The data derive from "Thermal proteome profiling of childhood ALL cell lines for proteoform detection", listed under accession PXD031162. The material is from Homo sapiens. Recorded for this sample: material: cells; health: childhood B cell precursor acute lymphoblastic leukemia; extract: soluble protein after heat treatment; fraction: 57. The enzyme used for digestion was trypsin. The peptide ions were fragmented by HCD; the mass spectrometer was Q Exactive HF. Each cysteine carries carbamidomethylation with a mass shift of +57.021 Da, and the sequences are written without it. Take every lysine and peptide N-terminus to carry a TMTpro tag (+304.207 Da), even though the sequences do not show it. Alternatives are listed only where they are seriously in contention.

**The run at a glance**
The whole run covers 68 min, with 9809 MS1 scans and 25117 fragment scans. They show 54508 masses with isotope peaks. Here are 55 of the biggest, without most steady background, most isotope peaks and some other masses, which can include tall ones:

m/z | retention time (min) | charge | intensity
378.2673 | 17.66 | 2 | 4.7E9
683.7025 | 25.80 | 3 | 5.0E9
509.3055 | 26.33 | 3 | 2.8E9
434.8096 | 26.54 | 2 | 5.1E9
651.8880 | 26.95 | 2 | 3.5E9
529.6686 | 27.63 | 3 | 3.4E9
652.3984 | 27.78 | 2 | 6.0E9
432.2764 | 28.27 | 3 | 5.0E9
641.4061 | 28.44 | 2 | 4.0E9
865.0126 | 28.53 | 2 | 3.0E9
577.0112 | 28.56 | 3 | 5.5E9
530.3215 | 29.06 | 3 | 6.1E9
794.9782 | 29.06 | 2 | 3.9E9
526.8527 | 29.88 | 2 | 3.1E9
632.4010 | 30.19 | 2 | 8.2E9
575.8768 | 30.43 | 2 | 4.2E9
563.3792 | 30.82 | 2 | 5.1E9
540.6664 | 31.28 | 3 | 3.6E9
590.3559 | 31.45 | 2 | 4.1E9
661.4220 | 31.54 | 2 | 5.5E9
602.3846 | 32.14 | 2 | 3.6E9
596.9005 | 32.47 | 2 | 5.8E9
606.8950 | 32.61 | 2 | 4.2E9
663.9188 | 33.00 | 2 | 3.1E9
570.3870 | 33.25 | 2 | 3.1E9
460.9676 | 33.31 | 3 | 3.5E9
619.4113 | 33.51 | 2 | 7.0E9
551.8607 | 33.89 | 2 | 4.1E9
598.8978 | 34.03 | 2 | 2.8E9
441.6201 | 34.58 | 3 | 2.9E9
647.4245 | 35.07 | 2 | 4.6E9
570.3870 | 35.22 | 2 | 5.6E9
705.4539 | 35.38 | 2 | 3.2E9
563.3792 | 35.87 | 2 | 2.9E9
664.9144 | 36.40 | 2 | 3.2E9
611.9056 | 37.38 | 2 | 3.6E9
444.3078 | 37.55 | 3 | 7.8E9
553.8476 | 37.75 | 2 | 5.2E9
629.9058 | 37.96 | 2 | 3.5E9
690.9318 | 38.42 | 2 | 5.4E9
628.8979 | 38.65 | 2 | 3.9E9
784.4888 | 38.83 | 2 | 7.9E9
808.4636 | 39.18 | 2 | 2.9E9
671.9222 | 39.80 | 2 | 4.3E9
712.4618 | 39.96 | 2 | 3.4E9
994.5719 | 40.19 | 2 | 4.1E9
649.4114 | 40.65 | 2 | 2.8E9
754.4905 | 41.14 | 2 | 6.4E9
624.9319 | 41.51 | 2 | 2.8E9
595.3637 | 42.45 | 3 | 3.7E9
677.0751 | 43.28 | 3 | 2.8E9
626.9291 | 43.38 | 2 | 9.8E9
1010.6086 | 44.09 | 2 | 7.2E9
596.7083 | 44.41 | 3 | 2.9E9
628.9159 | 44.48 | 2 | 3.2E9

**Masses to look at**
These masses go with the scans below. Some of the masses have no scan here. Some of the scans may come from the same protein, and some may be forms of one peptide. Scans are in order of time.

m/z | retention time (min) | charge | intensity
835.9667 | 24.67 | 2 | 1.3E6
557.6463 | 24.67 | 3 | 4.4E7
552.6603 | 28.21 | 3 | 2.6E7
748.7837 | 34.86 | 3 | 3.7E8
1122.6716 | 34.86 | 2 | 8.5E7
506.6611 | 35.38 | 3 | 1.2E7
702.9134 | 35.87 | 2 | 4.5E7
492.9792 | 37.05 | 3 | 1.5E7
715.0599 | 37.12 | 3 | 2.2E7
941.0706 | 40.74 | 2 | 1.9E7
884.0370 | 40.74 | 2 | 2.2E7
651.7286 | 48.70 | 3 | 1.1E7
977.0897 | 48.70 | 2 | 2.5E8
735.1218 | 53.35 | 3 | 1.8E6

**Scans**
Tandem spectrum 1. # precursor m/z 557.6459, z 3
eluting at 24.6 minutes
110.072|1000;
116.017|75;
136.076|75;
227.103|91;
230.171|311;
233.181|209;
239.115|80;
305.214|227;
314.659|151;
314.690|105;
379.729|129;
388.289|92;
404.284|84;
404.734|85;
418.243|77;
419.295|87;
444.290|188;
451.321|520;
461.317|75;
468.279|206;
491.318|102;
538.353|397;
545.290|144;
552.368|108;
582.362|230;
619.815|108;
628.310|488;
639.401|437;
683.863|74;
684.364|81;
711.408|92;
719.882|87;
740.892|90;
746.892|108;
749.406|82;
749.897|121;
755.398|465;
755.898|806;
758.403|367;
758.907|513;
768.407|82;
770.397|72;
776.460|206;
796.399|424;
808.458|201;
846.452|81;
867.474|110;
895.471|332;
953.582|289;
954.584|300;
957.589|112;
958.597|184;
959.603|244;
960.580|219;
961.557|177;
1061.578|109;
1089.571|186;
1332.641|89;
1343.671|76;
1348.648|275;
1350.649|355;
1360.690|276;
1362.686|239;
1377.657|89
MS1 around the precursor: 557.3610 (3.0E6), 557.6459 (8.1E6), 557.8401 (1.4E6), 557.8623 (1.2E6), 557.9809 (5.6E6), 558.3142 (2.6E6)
Potential peptides: {"RPMSSPEMK": "highly likely"}
Protein: Host cell factor 1 (HCFC1, P51610)
Annotation:
110.072|1000 [?];
116.017|75 [?];
136.076|75 [?];
227.103|91 [?];
230.171|311 [?];
233.181|209 [?];
239.115|80 [?];
305.214|227 [intact tag];
314.659|151 [?];
314.690|105 [?];
379.729|129 [?];
388.289|92 [?];
404.284|84 [?];
404.734|85 [y4++];
418.243|77 [?];
419.295|87 [?];
444.290|188 [?];
451.321|520 [y1];
461.317|75 [b1];
468.279|206 [?];
491.318|102 [?];
538.353|397 [?];
545.290|144 [b7++];
552.368|108 [?];
582.362|230 [y2];
619.815|108 [?];
628.310|488 [?];
639.401|437 [?];
683.863|74 [?];
684.364|81 [?];
711.408|92 [y3];
719.882|87 [?];
740.892|90 [?];
746.892|108 [?];
749.406|82 [?];
749.897|121 [?];
755.398|465 [?];
755.898|806 [?];
758.403|367 [?];
758.907|513 [?];
768.407|82 [?];
770.397|72 [?];
776.460|206 [?];
796.399|424 [?];
808.458|201 [y4];
846.452|81 [b5-NH3];
867.474|110 [?];
895.471|332 [?];
953.582|289 [?];
954.584|300 [?];
957.589|112 [?];
958.597|184 [?];
959.603|244 [?];
960.580|219 [?];
961.557|177 [?];
1061.578|109 [a7];
1089.571|186 [b7];
1332.641|89 [?];
1343.671|76 [?];
1348.648|275 [?];
1350.649|355 [?];
1360.690|276 [?];
1362.686|239 [?];
1377.657|89 [?]

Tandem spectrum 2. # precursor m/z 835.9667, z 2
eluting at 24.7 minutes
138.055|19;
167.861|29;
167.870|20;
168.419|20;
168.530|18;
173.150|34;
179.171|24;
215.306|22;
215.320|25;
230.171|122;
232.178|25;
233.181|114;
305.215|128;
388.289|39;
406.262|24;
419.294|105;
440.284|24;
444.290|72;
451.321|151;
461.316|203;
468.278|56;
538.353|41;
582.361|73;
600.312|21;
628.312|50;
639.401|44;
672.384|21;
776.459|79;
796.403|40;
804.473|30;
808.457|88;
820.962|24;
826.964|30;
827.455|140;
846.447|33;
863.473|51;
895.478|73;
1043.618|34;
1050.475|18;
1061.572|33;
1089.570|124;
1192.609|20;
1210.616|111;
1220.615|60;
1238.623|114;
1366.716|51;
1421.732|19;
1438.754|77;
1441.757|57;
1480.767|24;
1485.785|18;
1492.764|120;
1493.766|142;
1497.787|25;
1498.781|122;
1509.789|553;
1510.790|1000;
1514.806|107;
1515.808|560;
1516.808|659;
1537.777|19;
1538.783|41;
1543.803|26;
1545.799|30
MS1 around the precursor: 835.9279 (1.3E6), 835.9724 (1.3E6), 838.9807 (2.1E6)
The same neutral mass as scan 1, at another charge and at about the same time. Shared peaks include scan 1's b1, b7, y1, y2 and y4.
Potential peptides: {"RPMSSPEMK": "almost certain"}
Protein: Host cell factor 1 (HCFC1, P51610)
Annotation:
138.055|19 [?];
167.861|29 [?];
167.870|20 [?];
168.419|20 [?];
168.530|18 [?];
173.150|34 [?];
179.171|24 [?];
215.306|22 [?];
215.320|25 [?];
230.171|122 [?];
232.178|25 [?];
233.181|114 [?];
305.215|128 [intact tag];
388.289|39 [?];
406.262|24 [?];
419.294|105 [?];
440.284|24 [?];
444.290|72 [?];
451.321|151 [y1];
461.316|203 [b1];
468.278|56 [?];
538.353|41 [?];
582.361|73 [y2];
600.312|21 [?];
628.312|50 [?];
639.401|44 [?];
672.384|21 [b3-NH3];
776.459|79 [?];
796.403|40 [?];
804.473|30 [?];
808.457|88 [y4];
820.962|24 [?];
826.964|30 [prec-H2O++];
827.455|140 [prec-NH3++];
846.447|33 [b5-NH3];
863.473|51 [b5];
895.478|73 [?];
1043.618|34 [?];
1050.475|18 [?];
1061.572|33 [a7];
1089.570|124 [b7];
1192.609|20 [y8-H2O];
1210.616|111 [y8];
1220.615|60 [b8];
1238.623|114 [?];
1366.716|51 [?];
1421.732|19 [?];
1438.754|77 [?];
1441.757|57 [?];
1480.767|24 [?];
1485.785|18 [?];
1492.764|120 [?];
1493.766|142 [?];
1497.787|25 [?];
1498.781|122 [?];
1509.789|553 [?];
1510.790|1000 [?];
1514.806|107 [?];
1515.808|560 [?];
1516.808|659 [?];
1537.777|19 [?];
1538.783|41 [?];
1543.803|26 [?];
1545.799|30 [?]

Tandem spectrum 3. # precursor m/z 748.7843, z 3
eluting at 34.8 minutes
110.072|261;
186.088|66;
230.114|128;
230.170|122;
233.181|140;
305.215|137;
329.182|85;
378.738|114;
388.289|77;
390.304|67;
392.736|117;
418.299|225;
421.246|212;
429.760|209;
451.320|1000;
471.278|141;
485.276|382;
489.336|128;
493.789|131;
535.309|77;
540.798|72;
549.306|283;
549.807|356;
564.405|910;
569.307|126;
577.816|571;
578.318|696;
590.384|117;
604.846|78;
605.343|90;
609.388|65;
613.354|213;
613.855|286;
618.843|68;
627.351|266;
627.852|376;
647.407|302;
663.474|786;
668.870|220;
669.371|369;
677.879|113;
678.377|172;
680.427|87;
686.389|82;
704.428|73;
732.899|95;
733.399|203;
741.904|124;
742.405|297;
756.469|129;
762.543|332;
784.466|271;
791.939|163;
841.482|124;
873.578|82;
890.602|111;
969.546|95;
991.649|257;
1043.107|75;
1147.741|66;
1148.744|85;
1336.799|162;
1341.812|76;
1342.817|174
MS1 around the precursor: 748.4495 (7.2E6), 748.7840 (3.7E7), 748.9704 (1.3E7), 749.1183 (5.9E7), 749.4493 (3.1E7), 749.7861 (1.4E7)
Potential peptides: {"IATGHGQQGVTQVVLK": "almost certain"}
Protein: Host cell factor 1 (HCFC1, P51610)
Annotation:
110.072|261 [imm. H];
186.088|66 [int GQ];
230.114|128 [int TQ];
230.170|122 [?];
233.181|140 [?];
305.215|137 [intact tag];
329.182|85 [int VTQ];
378.738|114 [?];
388.289|77 [?];
390.304|67 [a1];
392.736|117 [b5++];
418.299|225 [b1];
421.246|212 [b6++];
429.760|209 [?];
451.320|1000 [y1];
471.278|141 [?];
485.276|382 [b7++];
489.336|128 [b2];
493.789|131 [?];
535.309|77 [?];
540.798|72 [b8-NH3++];
549.306|283 [b8++];
549.807|356 [b8++ isotope];
564.405|910 [y2];
569.307|126 [b9-NH3++];
577.816|571 [b9++];
578.318|696 [b9++ isotope];
590.384|117 [b3];
604.846|78 [?];
605.343|90 [?];
609.388|65 [?];
613.354|213 [?];
613.855|286 [?];
618.843|68 [b10-NH3++];
627.351|266 [b10++];
627.852|376 [b10++ isotope];
647.407|302 [b4];
663.474|786 [y3];
668.870|220 [b11-H2O++];
669.371|369 [?];
677.879|113 [b11++];
678.377|172 [b11++ isotope];
680.427|87 [?];
686.389|82 [?];
704.428|73 [?];
732.899|95 [b12-H2O++];
733.399|203 [?];
741.904|124 [b12++];
742.405|297 [?];
756.469|129 [a5];
762.543|332 [y4];
784.466|271 [b5];
791.939|163 [?];
841.482|124 [b6];
873.578|82 [y5-NH3];
890.602|111 [y5];
969.546|95 [b7];
991.649|257 [y6];
1043.107|75 [?];
1147.741|66 [y8];
1148.744|85 [y8 isotope];
1336.799|162 [?];
1341.812|76 [?];
1342.817|174 [?]

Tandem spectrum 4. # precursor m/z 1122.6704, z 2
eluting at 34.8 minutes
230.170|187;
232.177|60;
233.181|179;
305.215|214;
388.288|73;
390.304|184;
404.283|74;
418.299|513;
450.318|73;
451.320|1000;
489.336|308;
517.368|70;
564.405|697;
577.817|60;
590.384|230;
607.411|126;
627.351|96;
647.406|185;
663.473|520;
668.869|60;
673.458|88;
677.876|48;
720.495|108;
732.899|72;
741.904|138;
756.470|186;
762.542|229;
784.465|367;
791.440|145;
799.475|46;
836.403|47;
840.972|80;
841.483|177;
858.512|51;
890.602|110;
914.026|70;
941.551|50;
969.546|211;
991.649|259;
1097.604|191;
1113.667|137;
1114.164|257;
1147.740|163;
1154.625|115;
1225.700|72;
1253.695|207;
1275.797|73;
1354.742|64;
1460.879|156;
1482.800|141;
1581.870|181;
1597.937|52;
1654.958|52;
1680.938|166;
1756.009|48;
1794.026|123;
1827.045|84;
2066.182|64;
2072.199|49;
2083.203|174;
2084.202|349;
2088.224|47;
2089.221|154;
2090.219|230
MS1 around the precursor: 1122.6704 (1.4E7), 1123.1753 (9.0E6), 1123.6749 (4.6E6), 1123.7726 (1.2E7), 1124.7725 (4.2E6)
Same neutral mass as scan 3, in a different charge state and at about the same time. Recurring here: that scan's b12++, y1, y2, y3, y4, y5, y6 and y8.
Potential peptides: {"IATGHGQQGVTQVVLK": "almost certain"}
Protein: Host cell factor 1 (HCFC1, P51610)
Annotation:
230.170|187 [?];
232.177|60 [?];
233.181|179 [?];
305.215|214 [intact tag];
388.288|73 [?];
390.304|184 [a1];
404.283|74 [?];
418.299|513 [b1];
450.318|73 [?];
451.320|1000 [y1];
489.336|308 [b2];
517.368|70 [?];
564.405|697 [y2];
577.817|60 [b9++];
590.384|230 [b3];
607.411|126 [?];
627.351|96 [b10++];
647.406|185 [b4];
663.473|520 [y3];
668.869|60 [b11-H2O++];
673.458|88 [?];
677.876|48 [b11++];
720.495|108 [?];
732.899|72 [b12-H2O++];
741.904|138 [b12++];
756.470|186 [a5];
762.542|229 [y4];
784.465|367 [b5];
791.440|145 [b13++];
799.475|46 [y12++];
836.403|47 [?];
840.972|80 [b14++];
841.483|177 [b6];
858.512|51 [?];
890.602|110 [y5];
914.026|70 [y15++];
941.551|50 [a7];
969.546|211 [b7];
991.649|259 [y6];
1097.604|191 [b8];
1113.667|137 [prec-H2O++];
1114.164|257 [prec-NH3++];
1147.740|163 [y8];
1154.625|115 [b9];
1225.700|72 [a10];
1253.695|207 [b10];
1275.797|73 [y9];
1354.742|64 [b11];
1460.879|156 [y11];
1482.800|141 [b12];
1581.870|181 [b13];
1597.937|52 [y12];
1654.958|52 [y13];
1680.938|166 [b14];
1756.009|48 [y14];
1794.026|123 [b15];
1827.045|84 [y15];
2066.182|64 [?];
2072.199|49 [?];
2083.203|174 [?];
2084.202|349 [?];
2088.224|47 [?];
2089.221|154 [?];
2090.219|230 [?]

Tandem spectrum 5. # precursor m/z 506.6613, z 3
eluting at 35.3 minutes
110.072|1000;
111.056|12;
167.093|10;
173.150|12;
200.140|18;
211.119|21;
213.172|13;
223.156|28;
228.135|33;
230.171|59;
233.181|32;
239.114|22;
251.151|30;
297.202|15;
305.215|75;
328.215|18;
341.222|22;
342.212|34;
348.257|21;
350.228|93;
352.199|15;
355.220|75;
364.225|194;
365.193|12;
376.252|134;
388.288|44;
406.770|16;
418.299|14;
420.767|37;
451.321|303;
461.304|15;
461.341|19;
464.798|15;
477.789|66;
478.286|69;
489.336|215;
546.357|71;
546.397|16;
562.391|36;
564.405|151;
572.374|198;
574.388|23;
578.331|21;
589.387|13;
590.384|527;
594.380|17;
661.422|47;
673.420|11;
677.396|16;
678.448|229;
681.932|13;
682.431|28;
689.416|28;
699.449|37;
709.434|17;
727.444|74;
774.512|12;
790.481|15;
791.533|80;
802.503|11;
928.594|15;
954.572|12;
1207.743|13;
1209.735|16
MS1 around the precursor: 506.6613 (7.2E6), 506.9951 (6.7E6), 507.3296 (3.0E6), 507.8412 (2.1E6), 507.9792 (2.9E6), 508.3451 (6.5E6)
Potential peptides: {"ALTHLNLK": "almost certain"}
Protein: Protein scribble homolog (SCRIB, Q14160)
Annotation:
110.072|1000 [imm. H];
111.056|12 [?];
167.093|10 [?];
173.150|12 [?];
200.140|18 [int LN-CO];
211.119|21 [int TH-CO];
213.172|13 [?];
223.156|28 [int HL-CO];
228.135|33 [int LN];
230.171|59 [?];
233.181|32 [?];
239.114|22 [int TH];
251.151|30 [int HL];
297.202|15 [?];
305.215|75 [intact tag];
328.215|18 [?];
341.222|22 [?];
342.212|34 [?];
348.257|21 [a1];
350.228|93 [?];
352.199|15 [int LTH];
355.220|75 [b4-H2O++];
364.225|194 [b4++];
365.193|12 [int HLN];
376.252|134 [b1];
388.288|44 [?];
406.770|16 [?];
418.299|14 [?];
420.767|37 [b5++];
451.321|303 [y1];
461.304|15 [?];
461.341|19 [a2];
464.798|15 [y5++];
477.789|66 [b6++];
478.286|69 [b6++ isotope];
489.336|215 [b2];
546.357|71 [?];
546.397|16 [y2-H2O];
562.391|36 [a3];
564.405|151 [y2];
572.374|198 [b3-H2O];
574.388|23 [?];
578.331|21 [?];
589.387|13 [?];
590.384|527 [b3];
594.380|17 [?];
661.422|47 [y3-NH3];
673.420|11 [?];
677.396|16 [?];
678.448|229 [y3];
681.932|13 [?];
682.431|28 [?];
689.416|28 [?];
699.449|37 [a4];
709.434|17 [b4-H2O];
727.444|74 [b4];
774.512|12 [y4-NH3];
790.481|15 [?];
791.533|80 [y4];
802.503|11 [?];
928.594|15 [y5];
954.572|12 [b6];
1207.743|13 [?];
1209.735|16 [?]

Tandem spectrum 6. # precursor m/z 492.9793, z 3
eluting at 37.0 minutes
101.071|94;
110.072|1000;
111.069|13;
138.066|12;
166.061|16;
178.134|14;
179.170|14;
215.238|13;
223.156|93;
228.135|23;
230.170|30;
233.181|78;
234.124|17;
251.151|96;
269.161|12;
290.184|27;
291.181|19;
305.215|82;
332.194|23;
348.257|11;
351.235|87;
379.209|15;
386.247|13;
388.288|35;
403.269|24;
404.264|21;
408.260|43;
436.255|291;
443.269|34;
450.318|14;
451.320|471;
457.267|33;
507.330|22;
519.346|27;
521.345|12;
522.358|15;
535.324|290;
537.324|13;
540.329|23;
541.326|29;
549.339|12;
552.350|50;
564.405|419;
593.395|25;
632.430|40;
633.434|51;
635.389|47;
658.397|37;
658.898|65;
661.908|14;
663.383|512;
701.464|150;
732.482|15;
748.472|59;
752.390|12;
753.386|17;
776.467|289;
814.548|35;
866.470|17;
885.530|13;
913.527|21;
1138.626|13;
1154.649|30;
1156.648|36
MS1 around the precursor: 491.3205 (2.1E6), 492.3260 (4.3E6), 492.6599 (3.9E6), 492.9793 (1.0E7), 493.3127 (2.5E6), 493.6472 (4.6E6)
Potential peptides: {"MVQLHLK": "almost certain"}
Protein: Transcription factor 4 (TCF4, P15884)
Annotation:
101.071|94 [imm. Q];
110.072|1000 [imm. H];
111.069|13 [?];
138.066|12 [?];
166.061|16 [?];
178.134|14 [?];
179.170|14 [?];
215.238|13 [?];
223.156|93 [int LH-CO];
228.135|23 [int VQ];
230.170|30 [?];
233.181|78 [?];
234.124|17 [?];
251.151|96 [int LH];
269.161|12 [?];
290.184|27 [?];
291.181|19 [?];
305.215|82 [intact tag];
332.194|23 [?];
348.257|11 [?];
351.235|87 [y3++];
379.209|15 [int QLH];
386.247|13 [?];
388.288|35 [?];
403.269|24 [?];
404.264|21 [?];
408.260|43 [a1];
436.255|291 [b1];
443.269|34 [?];
450.318|14 [?];
451.320|471 [y1];
457.267|33 [b5++];
507.330|22 [a2];
519.346|27 [?];
521.345|12 [y6++];
522.358|15 [?];
535.324|290 [b2];
537.324|13 [?];
540.329|23 [?];
541.326|29 [?];
549.339|12 [?];
552.350|50 [?];
564.405|419 [y2];
593.395|25 [?];
632.430|40 [?];
633.434|51 [?];
635.389|47 [a3];
658.397|37 [?];
658.898|65 [?];
661.908|14 [?];
663.383|512 [b3];
701.464|150 [y3];
732.482|15 [?];
748.472|59 [a4];
752.390|12 [?];
753.386|17 [?];
776.467|289 [b4];
814.548|35 [y4];
866.470|17 [?];
885.530|13 [a5];
913.527|21 [b5];
1138.626|13 [?];
1154.649|30 [?];
1156.648|36 [?]

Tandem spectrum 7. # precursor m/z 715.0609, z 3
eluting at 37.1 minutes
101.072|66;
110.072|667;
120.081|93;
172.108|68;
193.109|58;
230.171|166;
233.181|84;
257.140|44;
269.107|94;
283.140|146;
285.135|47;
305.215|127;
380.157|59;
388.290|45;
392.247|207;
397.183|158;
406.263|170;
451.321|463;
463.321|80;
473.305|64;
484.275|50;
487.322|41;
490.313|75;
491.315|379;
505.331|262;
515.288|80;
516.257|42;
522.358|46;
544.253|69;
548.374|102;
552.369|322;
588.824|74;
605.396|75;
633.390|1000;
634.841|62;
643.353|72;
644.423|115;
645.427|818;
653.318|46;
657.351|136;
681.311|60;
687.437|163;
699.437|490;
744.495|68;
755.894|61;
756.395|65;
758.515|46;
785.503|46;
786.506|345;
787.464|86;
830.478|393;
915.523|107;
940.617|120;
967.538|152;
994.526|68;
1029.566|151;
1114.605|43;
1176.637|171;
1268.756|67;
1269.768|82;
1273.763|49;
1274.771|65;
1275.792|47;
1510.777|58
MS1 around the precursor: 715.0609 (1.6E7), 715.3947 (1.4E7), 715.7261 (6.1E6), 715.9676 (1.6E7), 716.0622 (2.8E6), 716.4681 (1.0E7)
Potential peptides: {"TVQPGQNFHMFTK": "almost certain"}
Protein: Proteasome subunit alpha type-5 (PSMA5, P28066)
Annotation:
101.072|66 [imm. Q];
110.072|667 [imm. H];
120.081|93 [imm. F];
172.108|68 [?];
193.109|58 [?];
230.171|166 [?];
233.181|84 [?];
257.140|44 [int FH-CO];
269.107|94 [int HM];
283.140|146 [int QPG];
285.135|47 [int FH];
305.215|127 [intact tag];
380.157|59 [?];
388.290|45 [?];
392.247|207 [?];
397.183|158 [int PGQN];
406.263|170 [b1];
451.321|463 [y1];
463.321|80 [?];
473.305|64 [?];
484.275|50 [y5++];
487.322|41 [b2-H2O];
490.313|75 [?];
491.315|379 [?];
505.331|262 [b2];
515.288|80 [?];
516.257|42 [?];
522.358|46 [?];
544.253|69 [int PGQNF];
548.374|102 [?];
552.369|322 [y2];
588.824|74 [?];
605.396|75 [a3];
633.390|1000 [b3];
634.841|62 [?];
643.353|72 [?];
644.423|115 [?];
645.427|818 [?];
653.318|46 [?];
657.351|136 [b9++];
681.311|60 [int PGQNFH];
687.437|163 [?];
699.437|490 [y3];
744.495|68 [?];
755.894|61 [y10++];
756.395|65 [y10++ isotope];
758.515|46 [?];
785.503|46 [?];
786.506|345 [?];
787.464|86 [b5];
830.478|393 [y4];
915.523|107 [b6];
940.617|120 [?];
967.538|152 [y5];
994.526|68 [?];
1029.566|151 [b7];
1114.605|43 [y6];
1176.637|171 [b8];
1268.756|67 [?];
1269.768|82 [?];
1273.763|49 [?];
1274.771|65 [?];
1275.792|47 [?];
1510.777|58 [y10]

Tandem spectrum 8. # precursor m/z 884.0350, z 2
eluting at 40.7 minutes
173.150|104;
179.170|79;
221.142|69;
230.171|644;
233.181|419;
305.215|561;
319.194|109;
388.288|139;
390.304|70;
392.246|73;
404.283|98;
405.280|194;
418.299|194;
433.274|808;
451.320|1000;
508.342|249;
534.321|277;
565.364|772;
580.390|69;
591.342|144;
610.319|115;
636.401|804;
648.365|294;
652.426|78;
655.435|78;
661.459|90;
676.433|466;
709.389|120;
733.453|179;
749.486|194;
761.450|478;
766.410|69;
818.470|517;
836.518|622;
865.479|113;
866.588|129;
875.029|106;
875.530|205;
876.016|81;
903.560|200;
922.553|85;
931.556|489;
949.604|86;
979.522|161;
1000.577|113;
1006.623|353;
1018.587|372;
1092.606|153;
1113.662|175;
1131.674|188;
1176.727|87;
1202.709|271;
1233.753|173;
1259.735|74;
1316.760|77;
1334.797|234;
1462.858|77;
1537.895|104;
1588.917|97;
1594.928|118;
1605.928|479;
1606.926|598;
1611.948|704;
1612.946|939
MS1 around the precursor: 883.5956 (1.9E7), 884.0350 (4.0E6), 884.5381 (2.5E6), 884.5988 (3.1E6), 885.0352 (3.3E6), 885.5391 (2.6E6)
Potential peptides: {"QTGGLGISIAGGK": "almost certain"}
Protein: Protein scribble homolog (SCRIB, Q14160)
Annotation:
173.150|104 [?];
179.170|79 [?];
221.142|69 [?];
230.171|644 [?];
233.181|419 [?];
305.215|561 [intact tag];
319.194|109 [?];
388.288|139 [?];
390.304|70 [?];
392.246|73 [?];
404.283|98 [?];
405.280|194 [a1];
418.299|194 [?];
433.274|808 [b1];
451.320|1000 [y1];
508.342|249 [y2];
534.321|277 [b2];
565.364|772 [y3];
580.390|69 [?];
591.342|144 [b3];
610.319|115 [?];
636.401|804 [y4];
648.365|294 [b4];
652.426|78 [?];
655.435|78 [?];
661.459|90 [?];
676.433|466 [?];
709.389|120 [?];
733.453|179 [a5];
749.486|194 [y5];
761.450|478 [b5];
766.410|69 [?];
818.470|517 [b6];
836.518|622 [y6];
865.479|113 [?];
866.588|129 [?];
875.029|106 [prec-H2O++];
875.530|205 [prec-NH3++];
876.016|81 [?];
903.560|200 [a7];
922.553|85 [?];
931.556|489 [b7];
949.604|86 [y7];
979.522|161 [?];
1000.577|113 [b8-H2O];
1006.623|353 [y8];
1018.587|372 [b8];
1092.606|153 [?];
1113.662|175 [b9-H2O];
1131.674|188 [b9];
1176.727|87 [y10];
1202.709|271 [b10];
1233.753|173 [y11];
1259.735|74 [b11];
1316.760|77 [b12];
1334.797|234 [y12];
1462.858|77 [?];
1537.895|104 [?];
1588.917|97 [?];
1594.928|118 [?];
1605.928|479 [?];
1606.926|598 [?];
1611.948|704 [?];
1612.946|939 [?]

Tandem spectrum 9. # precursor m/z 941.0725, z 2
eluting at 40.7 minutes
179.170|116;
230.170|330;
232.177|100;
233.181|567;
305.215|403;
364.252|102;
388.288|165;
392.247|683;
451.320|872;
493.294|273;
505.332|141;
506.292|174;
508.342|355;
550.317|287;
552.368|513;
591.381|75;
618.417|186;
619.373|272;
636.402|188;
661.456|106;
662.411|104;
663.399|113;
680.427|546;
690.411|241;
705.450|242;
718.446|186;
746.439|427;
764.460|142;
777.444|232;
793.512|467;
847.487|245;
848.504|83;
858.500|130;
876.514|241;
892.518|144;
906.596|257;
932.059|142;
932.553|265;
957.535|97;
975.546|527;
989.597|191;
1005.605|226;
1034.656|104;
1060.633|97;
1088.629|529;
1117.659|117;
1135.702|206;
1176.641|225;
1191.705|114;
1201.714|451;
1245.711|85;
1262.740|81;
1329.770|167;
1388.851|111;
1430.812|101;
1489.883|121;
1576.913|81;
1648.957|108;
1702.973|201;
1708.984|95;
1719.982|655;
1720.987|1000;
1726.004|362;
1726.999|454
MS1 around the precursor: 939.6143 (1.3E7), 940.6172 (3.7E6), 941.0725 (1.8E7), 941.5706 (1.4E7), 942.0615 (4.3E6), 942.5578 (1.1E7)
Potential peptides: {"STGPVTQIIQTK": "almost certain"}
Protein: Host cell factor 1 (HCFC1, P51610)
Annotation:
179.170|116 [?];
230.170|330 [?];
232.177|100 [?];
233.181|567 [?];
305.215|403 [intact tag];
364.252|102 [a1];
388.288|165 [?];
392.247|683 [b1];
451.320|872 [y1];
493.294|273 [b2];
505.332|141 [?];
506.292|174 [?];
508.342|355 [?];
550.317|287 [b3];
552.368|513 [y2];
591.381|75 [?];
618.417|186 [?];
619.373|272 [?];
636.402|188 [?];
661.456|106 [?];
662.411|104 [y3-H2O];
663.399|113 [y3-NH3];
680.427|546 [y3];
690.411|241 [?];
705.450|242 [?];
718.446|186 [a5];
746.439|427 [b5];
764.460|142 [?];
777.444|232 [?];
793.512|467 [y4];
847.487|245 [b6];
848.504|83 [?];
858.500|130 [?];
876.514|241 [?];
892.518|144 [?];
906.596|257 [y5];
932.059|142 [prec-H2O++];
932.553|265 [prec-NH3++];
957.535|97 [b7-H2O];
975.546|527 [b7];
989.597|191 [?];
1005.605|226 [?];
1034.656|104 [y6];
1060.633|97 [a8];
1088.629|529 [b8];
1117.659|117 [?];
1135.702|206 [y7];
1176.641|225 [?];
1191.705|114 [?];
1201.714|451 [b9];
1245.711|85 [?];
1262.740|81 [?];
1329.770|167 [b10];
1388.851|111 [y10];
1430.812|101 [b11];
1489.883|121 [y11];
1576.913|81 [?];
1648.957|108 [?];
1702.973|201 [?];
1708.984|95 [?];
1719.982|655 [?];
1720.987|1000 [?];
1726.004|362 [?];
1726.999|454 [?]

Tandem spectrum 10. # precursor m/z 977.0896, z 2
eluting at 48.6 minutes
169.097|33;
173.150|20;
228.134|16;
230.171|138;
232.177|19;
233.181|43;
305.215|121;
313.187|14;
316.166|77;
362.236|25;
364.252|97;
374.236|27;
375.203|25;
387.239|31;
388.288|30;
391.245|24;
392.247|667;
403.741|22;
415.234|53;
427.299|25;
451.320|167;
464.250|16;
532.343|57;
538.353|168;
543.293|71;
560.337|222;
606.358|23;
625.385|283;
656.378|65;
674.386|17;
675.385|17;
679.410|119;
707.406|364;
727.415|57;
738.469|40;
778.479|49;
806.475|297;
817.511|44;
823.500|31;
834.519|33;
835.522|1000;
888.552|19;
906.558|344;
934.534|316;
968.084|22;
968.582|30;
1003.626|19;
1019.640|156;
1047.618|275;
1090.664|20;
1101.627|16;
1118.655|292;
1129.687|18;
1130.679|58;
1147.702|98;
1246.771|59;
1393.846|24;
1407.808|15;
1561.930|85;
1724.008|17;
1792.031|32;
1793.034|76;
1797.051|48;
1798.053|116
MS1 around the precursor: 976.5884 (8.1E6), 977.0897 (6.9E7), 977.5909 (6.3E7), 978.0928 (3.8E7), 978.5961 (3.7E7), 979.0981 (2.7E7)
Potential peptides: {"SPAFVQLAPLSSK": "almost certain"}
Protein: Host cell factor 1 (HCFC1, P51610)
Annotation:
169.097|33 [int PA];
173.150|20 [?];
228.134|16 [int VQ];
230.171|138 [?];
232.177|19 [?];
233.181|43 [?];
305.215|121 [intact tag];
313.187|14 [int QLA];
316.166|77 [int PAF];
362.236|25 [?];
364.252|97 [a1];
374.236|27 [?];
375.203|25 [int FVQ];
387.239|31 [?];
388.288|30 [?];
391.245|24 [?];
392.247|667 [b1];
403.741|22 [?];
415.234|53 [int PAFV];
427.299|25 [?];
451.320|167 [y1];
464.250|16 [?];
532.343|57 [a3];
538.353|168 [y2];
543.293|71 [int PAFVQ];
560.337|222 [b3];
606.358|23 [?];
625.385|283 [y3];
656.378|65 [int PAFVQL];
674.386|17 [?];
675.385|17 [?];
679.410|119 [a4];
707.406|364 [b4];
727.415|57 [?];
738.469|40 [y4];
778.479|49 [a5];
806.475|297 [b5];
817.511|44 [y5-H2O];
823.500|31 [?];
834.519|33 [?];
835.522|1000 [y5];
888.552|19 [y6-H2O];
906.558|344 [y6];
934.534|316 [b6];
968.084|22 [prec-H2O++];
968.582|30 [prec-NH3++];
1003.626|19 [?];
1019.640|156 [y7];
1047.618|275 [b7];
1090.664|20 [a8];
1101.627|16 [b8-NH3];
1118.655|292 [b8];
1129.687|18 [y8-H2O];
1130.679|58 [y8-NH3];
1147.702|98 [y8];
1246.771|59 [y9];
1393.846|24 [y10];
1407.808|15 [?];
1561.930|85 [y12];
1724.008|17 [?];
1792.031|32 [?];
1793.034|76 [?];
1797.051|48 [?];
1798.053|116 [?]

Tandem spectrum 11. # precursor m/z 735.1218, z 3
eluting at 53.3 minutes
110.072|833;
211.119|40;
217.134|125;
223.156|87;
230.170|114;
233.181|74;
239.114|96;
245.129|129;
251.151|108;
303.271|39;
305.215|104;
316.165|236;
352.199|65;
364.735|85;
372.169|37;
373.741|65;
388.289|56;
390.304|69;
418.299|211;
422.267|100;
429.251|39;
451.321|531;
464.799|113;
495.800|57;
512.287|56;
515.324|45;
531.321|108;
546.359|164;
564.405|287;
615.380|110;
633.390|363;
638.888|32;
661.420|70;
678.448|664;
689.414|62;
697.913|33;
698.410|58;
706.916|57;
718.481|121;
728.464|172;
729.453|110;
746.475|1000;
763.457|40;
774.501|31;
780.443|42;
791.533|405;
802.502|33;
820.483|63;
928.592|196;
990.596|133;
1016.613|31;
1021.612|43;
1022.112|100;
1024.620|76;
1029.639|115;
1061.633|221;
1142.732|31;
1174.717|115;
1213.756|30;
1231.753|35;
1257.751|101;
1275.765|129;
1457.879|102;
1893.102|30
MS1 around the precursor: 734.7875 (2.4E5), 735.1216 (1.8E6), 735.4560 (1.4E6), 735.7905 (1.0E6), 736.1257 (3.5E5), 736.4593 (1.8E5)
Compared with scan 5, the neutral mass is about 685.38 Da heavier. The peaks in common include that scan's y1, y2, y3, y4, y5 and y5++. Shifted by that mass, divided by the ion's charge: that scan's b1 to 1061.633 (b7 here), b2 to 1174.717 (b8 here), b3 to 1275.765 (b9 here), b4++ to 706.916 (b10++ here), b5++ to 763.457 (b11++ here).
Potential peptides: {"LQSLPFALTHLNLK": "almost certain"}
Protein: Protein scribble homolog (SCRIB, Q14160)
Annotation:
110.072|833 [imm. H];
211.119|40 [int TH-CO];
217.134|125 [int PF-CO];
223.156|87 [int HL-CO];
230.170|114 [?];
233.181|74 [?];
239.114|96 [int TH];
245.129|129 [int PF];
251.151|108 [int HL];
303.271|39 [?];
305.215|104 [intact tag];
316.165|236 [int PFA];
352.199|65 [int LTH];
364.735|85 [?];
372.169|37 [?];
373.741|65 [?];
388.289|56 [?];
390.304|69 [a1];
418.299|211 [b1];
422.267|100 [?];
429.251|39 [int LPFA];
451.321|531 [y1];
464.799|113 [y5++];
495.800|57 [?];
512.287|56 [?];
515.324|45 [y6++];
531.321|108 [?];
546.359|164 [b2];
564.405|287 [y2];
615.380|110 [b3-H2O];
633.390|363 [b3];
638.888|32 [?];
661.420|70 [y3-NH3];
678.448|664 [y3];
689.414|62 [?];
697.913|33 [b10-H2O++];
698.410|58 [?];
706.916|57 [b10++];
718.481|121 [a4];
728.464|172 [b4-H2O];
729.453|110 [?];
746.475|1000 [b4];
763.457|40 [b11++];
774.501|31 [y4-NH3];
780.443|42 [?];
791.533|405 [y4];
802.502|33 [?];
820.483|63 [b12++];
928.592|196 [y5];
990.596|133 [b6];
1016.613|31 [?];
1021.612|43 [?];
1022.112|100 [?];
1024.620|76 [?];
1029.639|115 [y6];
1061.633|221 [b7];
1142.732|31 [y7];
1174.717|115 [b8];
1213.756|30 [y8];
1231.753|35 [?];
1257.751|101 [b9-H2O];
1275.765|129 [b9];
1457.879|102 [y10];
1893.102|30 [?]

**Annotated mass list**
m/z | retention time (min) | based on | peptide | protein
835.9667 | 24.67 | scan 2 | RPMSSPEMK | HCFC1
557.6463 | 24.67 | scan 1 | RPMSSPEMK | HCFC1
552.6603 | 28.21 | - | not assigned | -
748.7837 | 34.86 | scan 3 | IATGHGQQGVTQVVLK | HCFC1
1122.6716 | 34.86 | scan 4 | IATGHGQQGVTQVVLK | HCFC1
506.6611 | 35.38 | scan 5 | ALTHLNLK | SCRIB
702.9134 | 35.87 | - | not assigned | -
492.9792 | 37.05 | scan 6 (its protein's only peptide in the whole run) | MVQLHLK | TCF4 (rests on one peptide)
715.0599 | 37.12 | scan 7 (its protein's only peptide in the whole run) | TVQPGQNFHMFTK | PSMA5 (rests on one peptide)
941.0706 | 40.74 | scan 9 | STGPVTQIIQTK | HCFC1
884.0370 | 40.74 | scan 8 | QTGGLGISIAGGK | SCRIB
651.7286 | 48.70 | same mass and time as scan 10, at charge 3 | SPAFVQLAPLSSK | HCFC1
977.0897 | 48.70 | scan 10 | SPAFVQLAPLSSK | HCFC1
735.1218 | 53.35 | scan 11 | LQSLPFALTHLNLK | SCRIB

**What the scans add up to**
- Scans 1, 2, 3, 4, 9 and 10: 4 peptides of Host cell factor 1 (HCFC1, P51610). These scans cover residues 702-713, 821-836, 1205-1217 and 2016-2024 of its 2035 residues.
- Scans 5, 8 and 11: 3 peptides of Protein scribble homolog (SCRIB, Q14160). These scans cover residues 370-383 and 734-746 of its 1655 residues.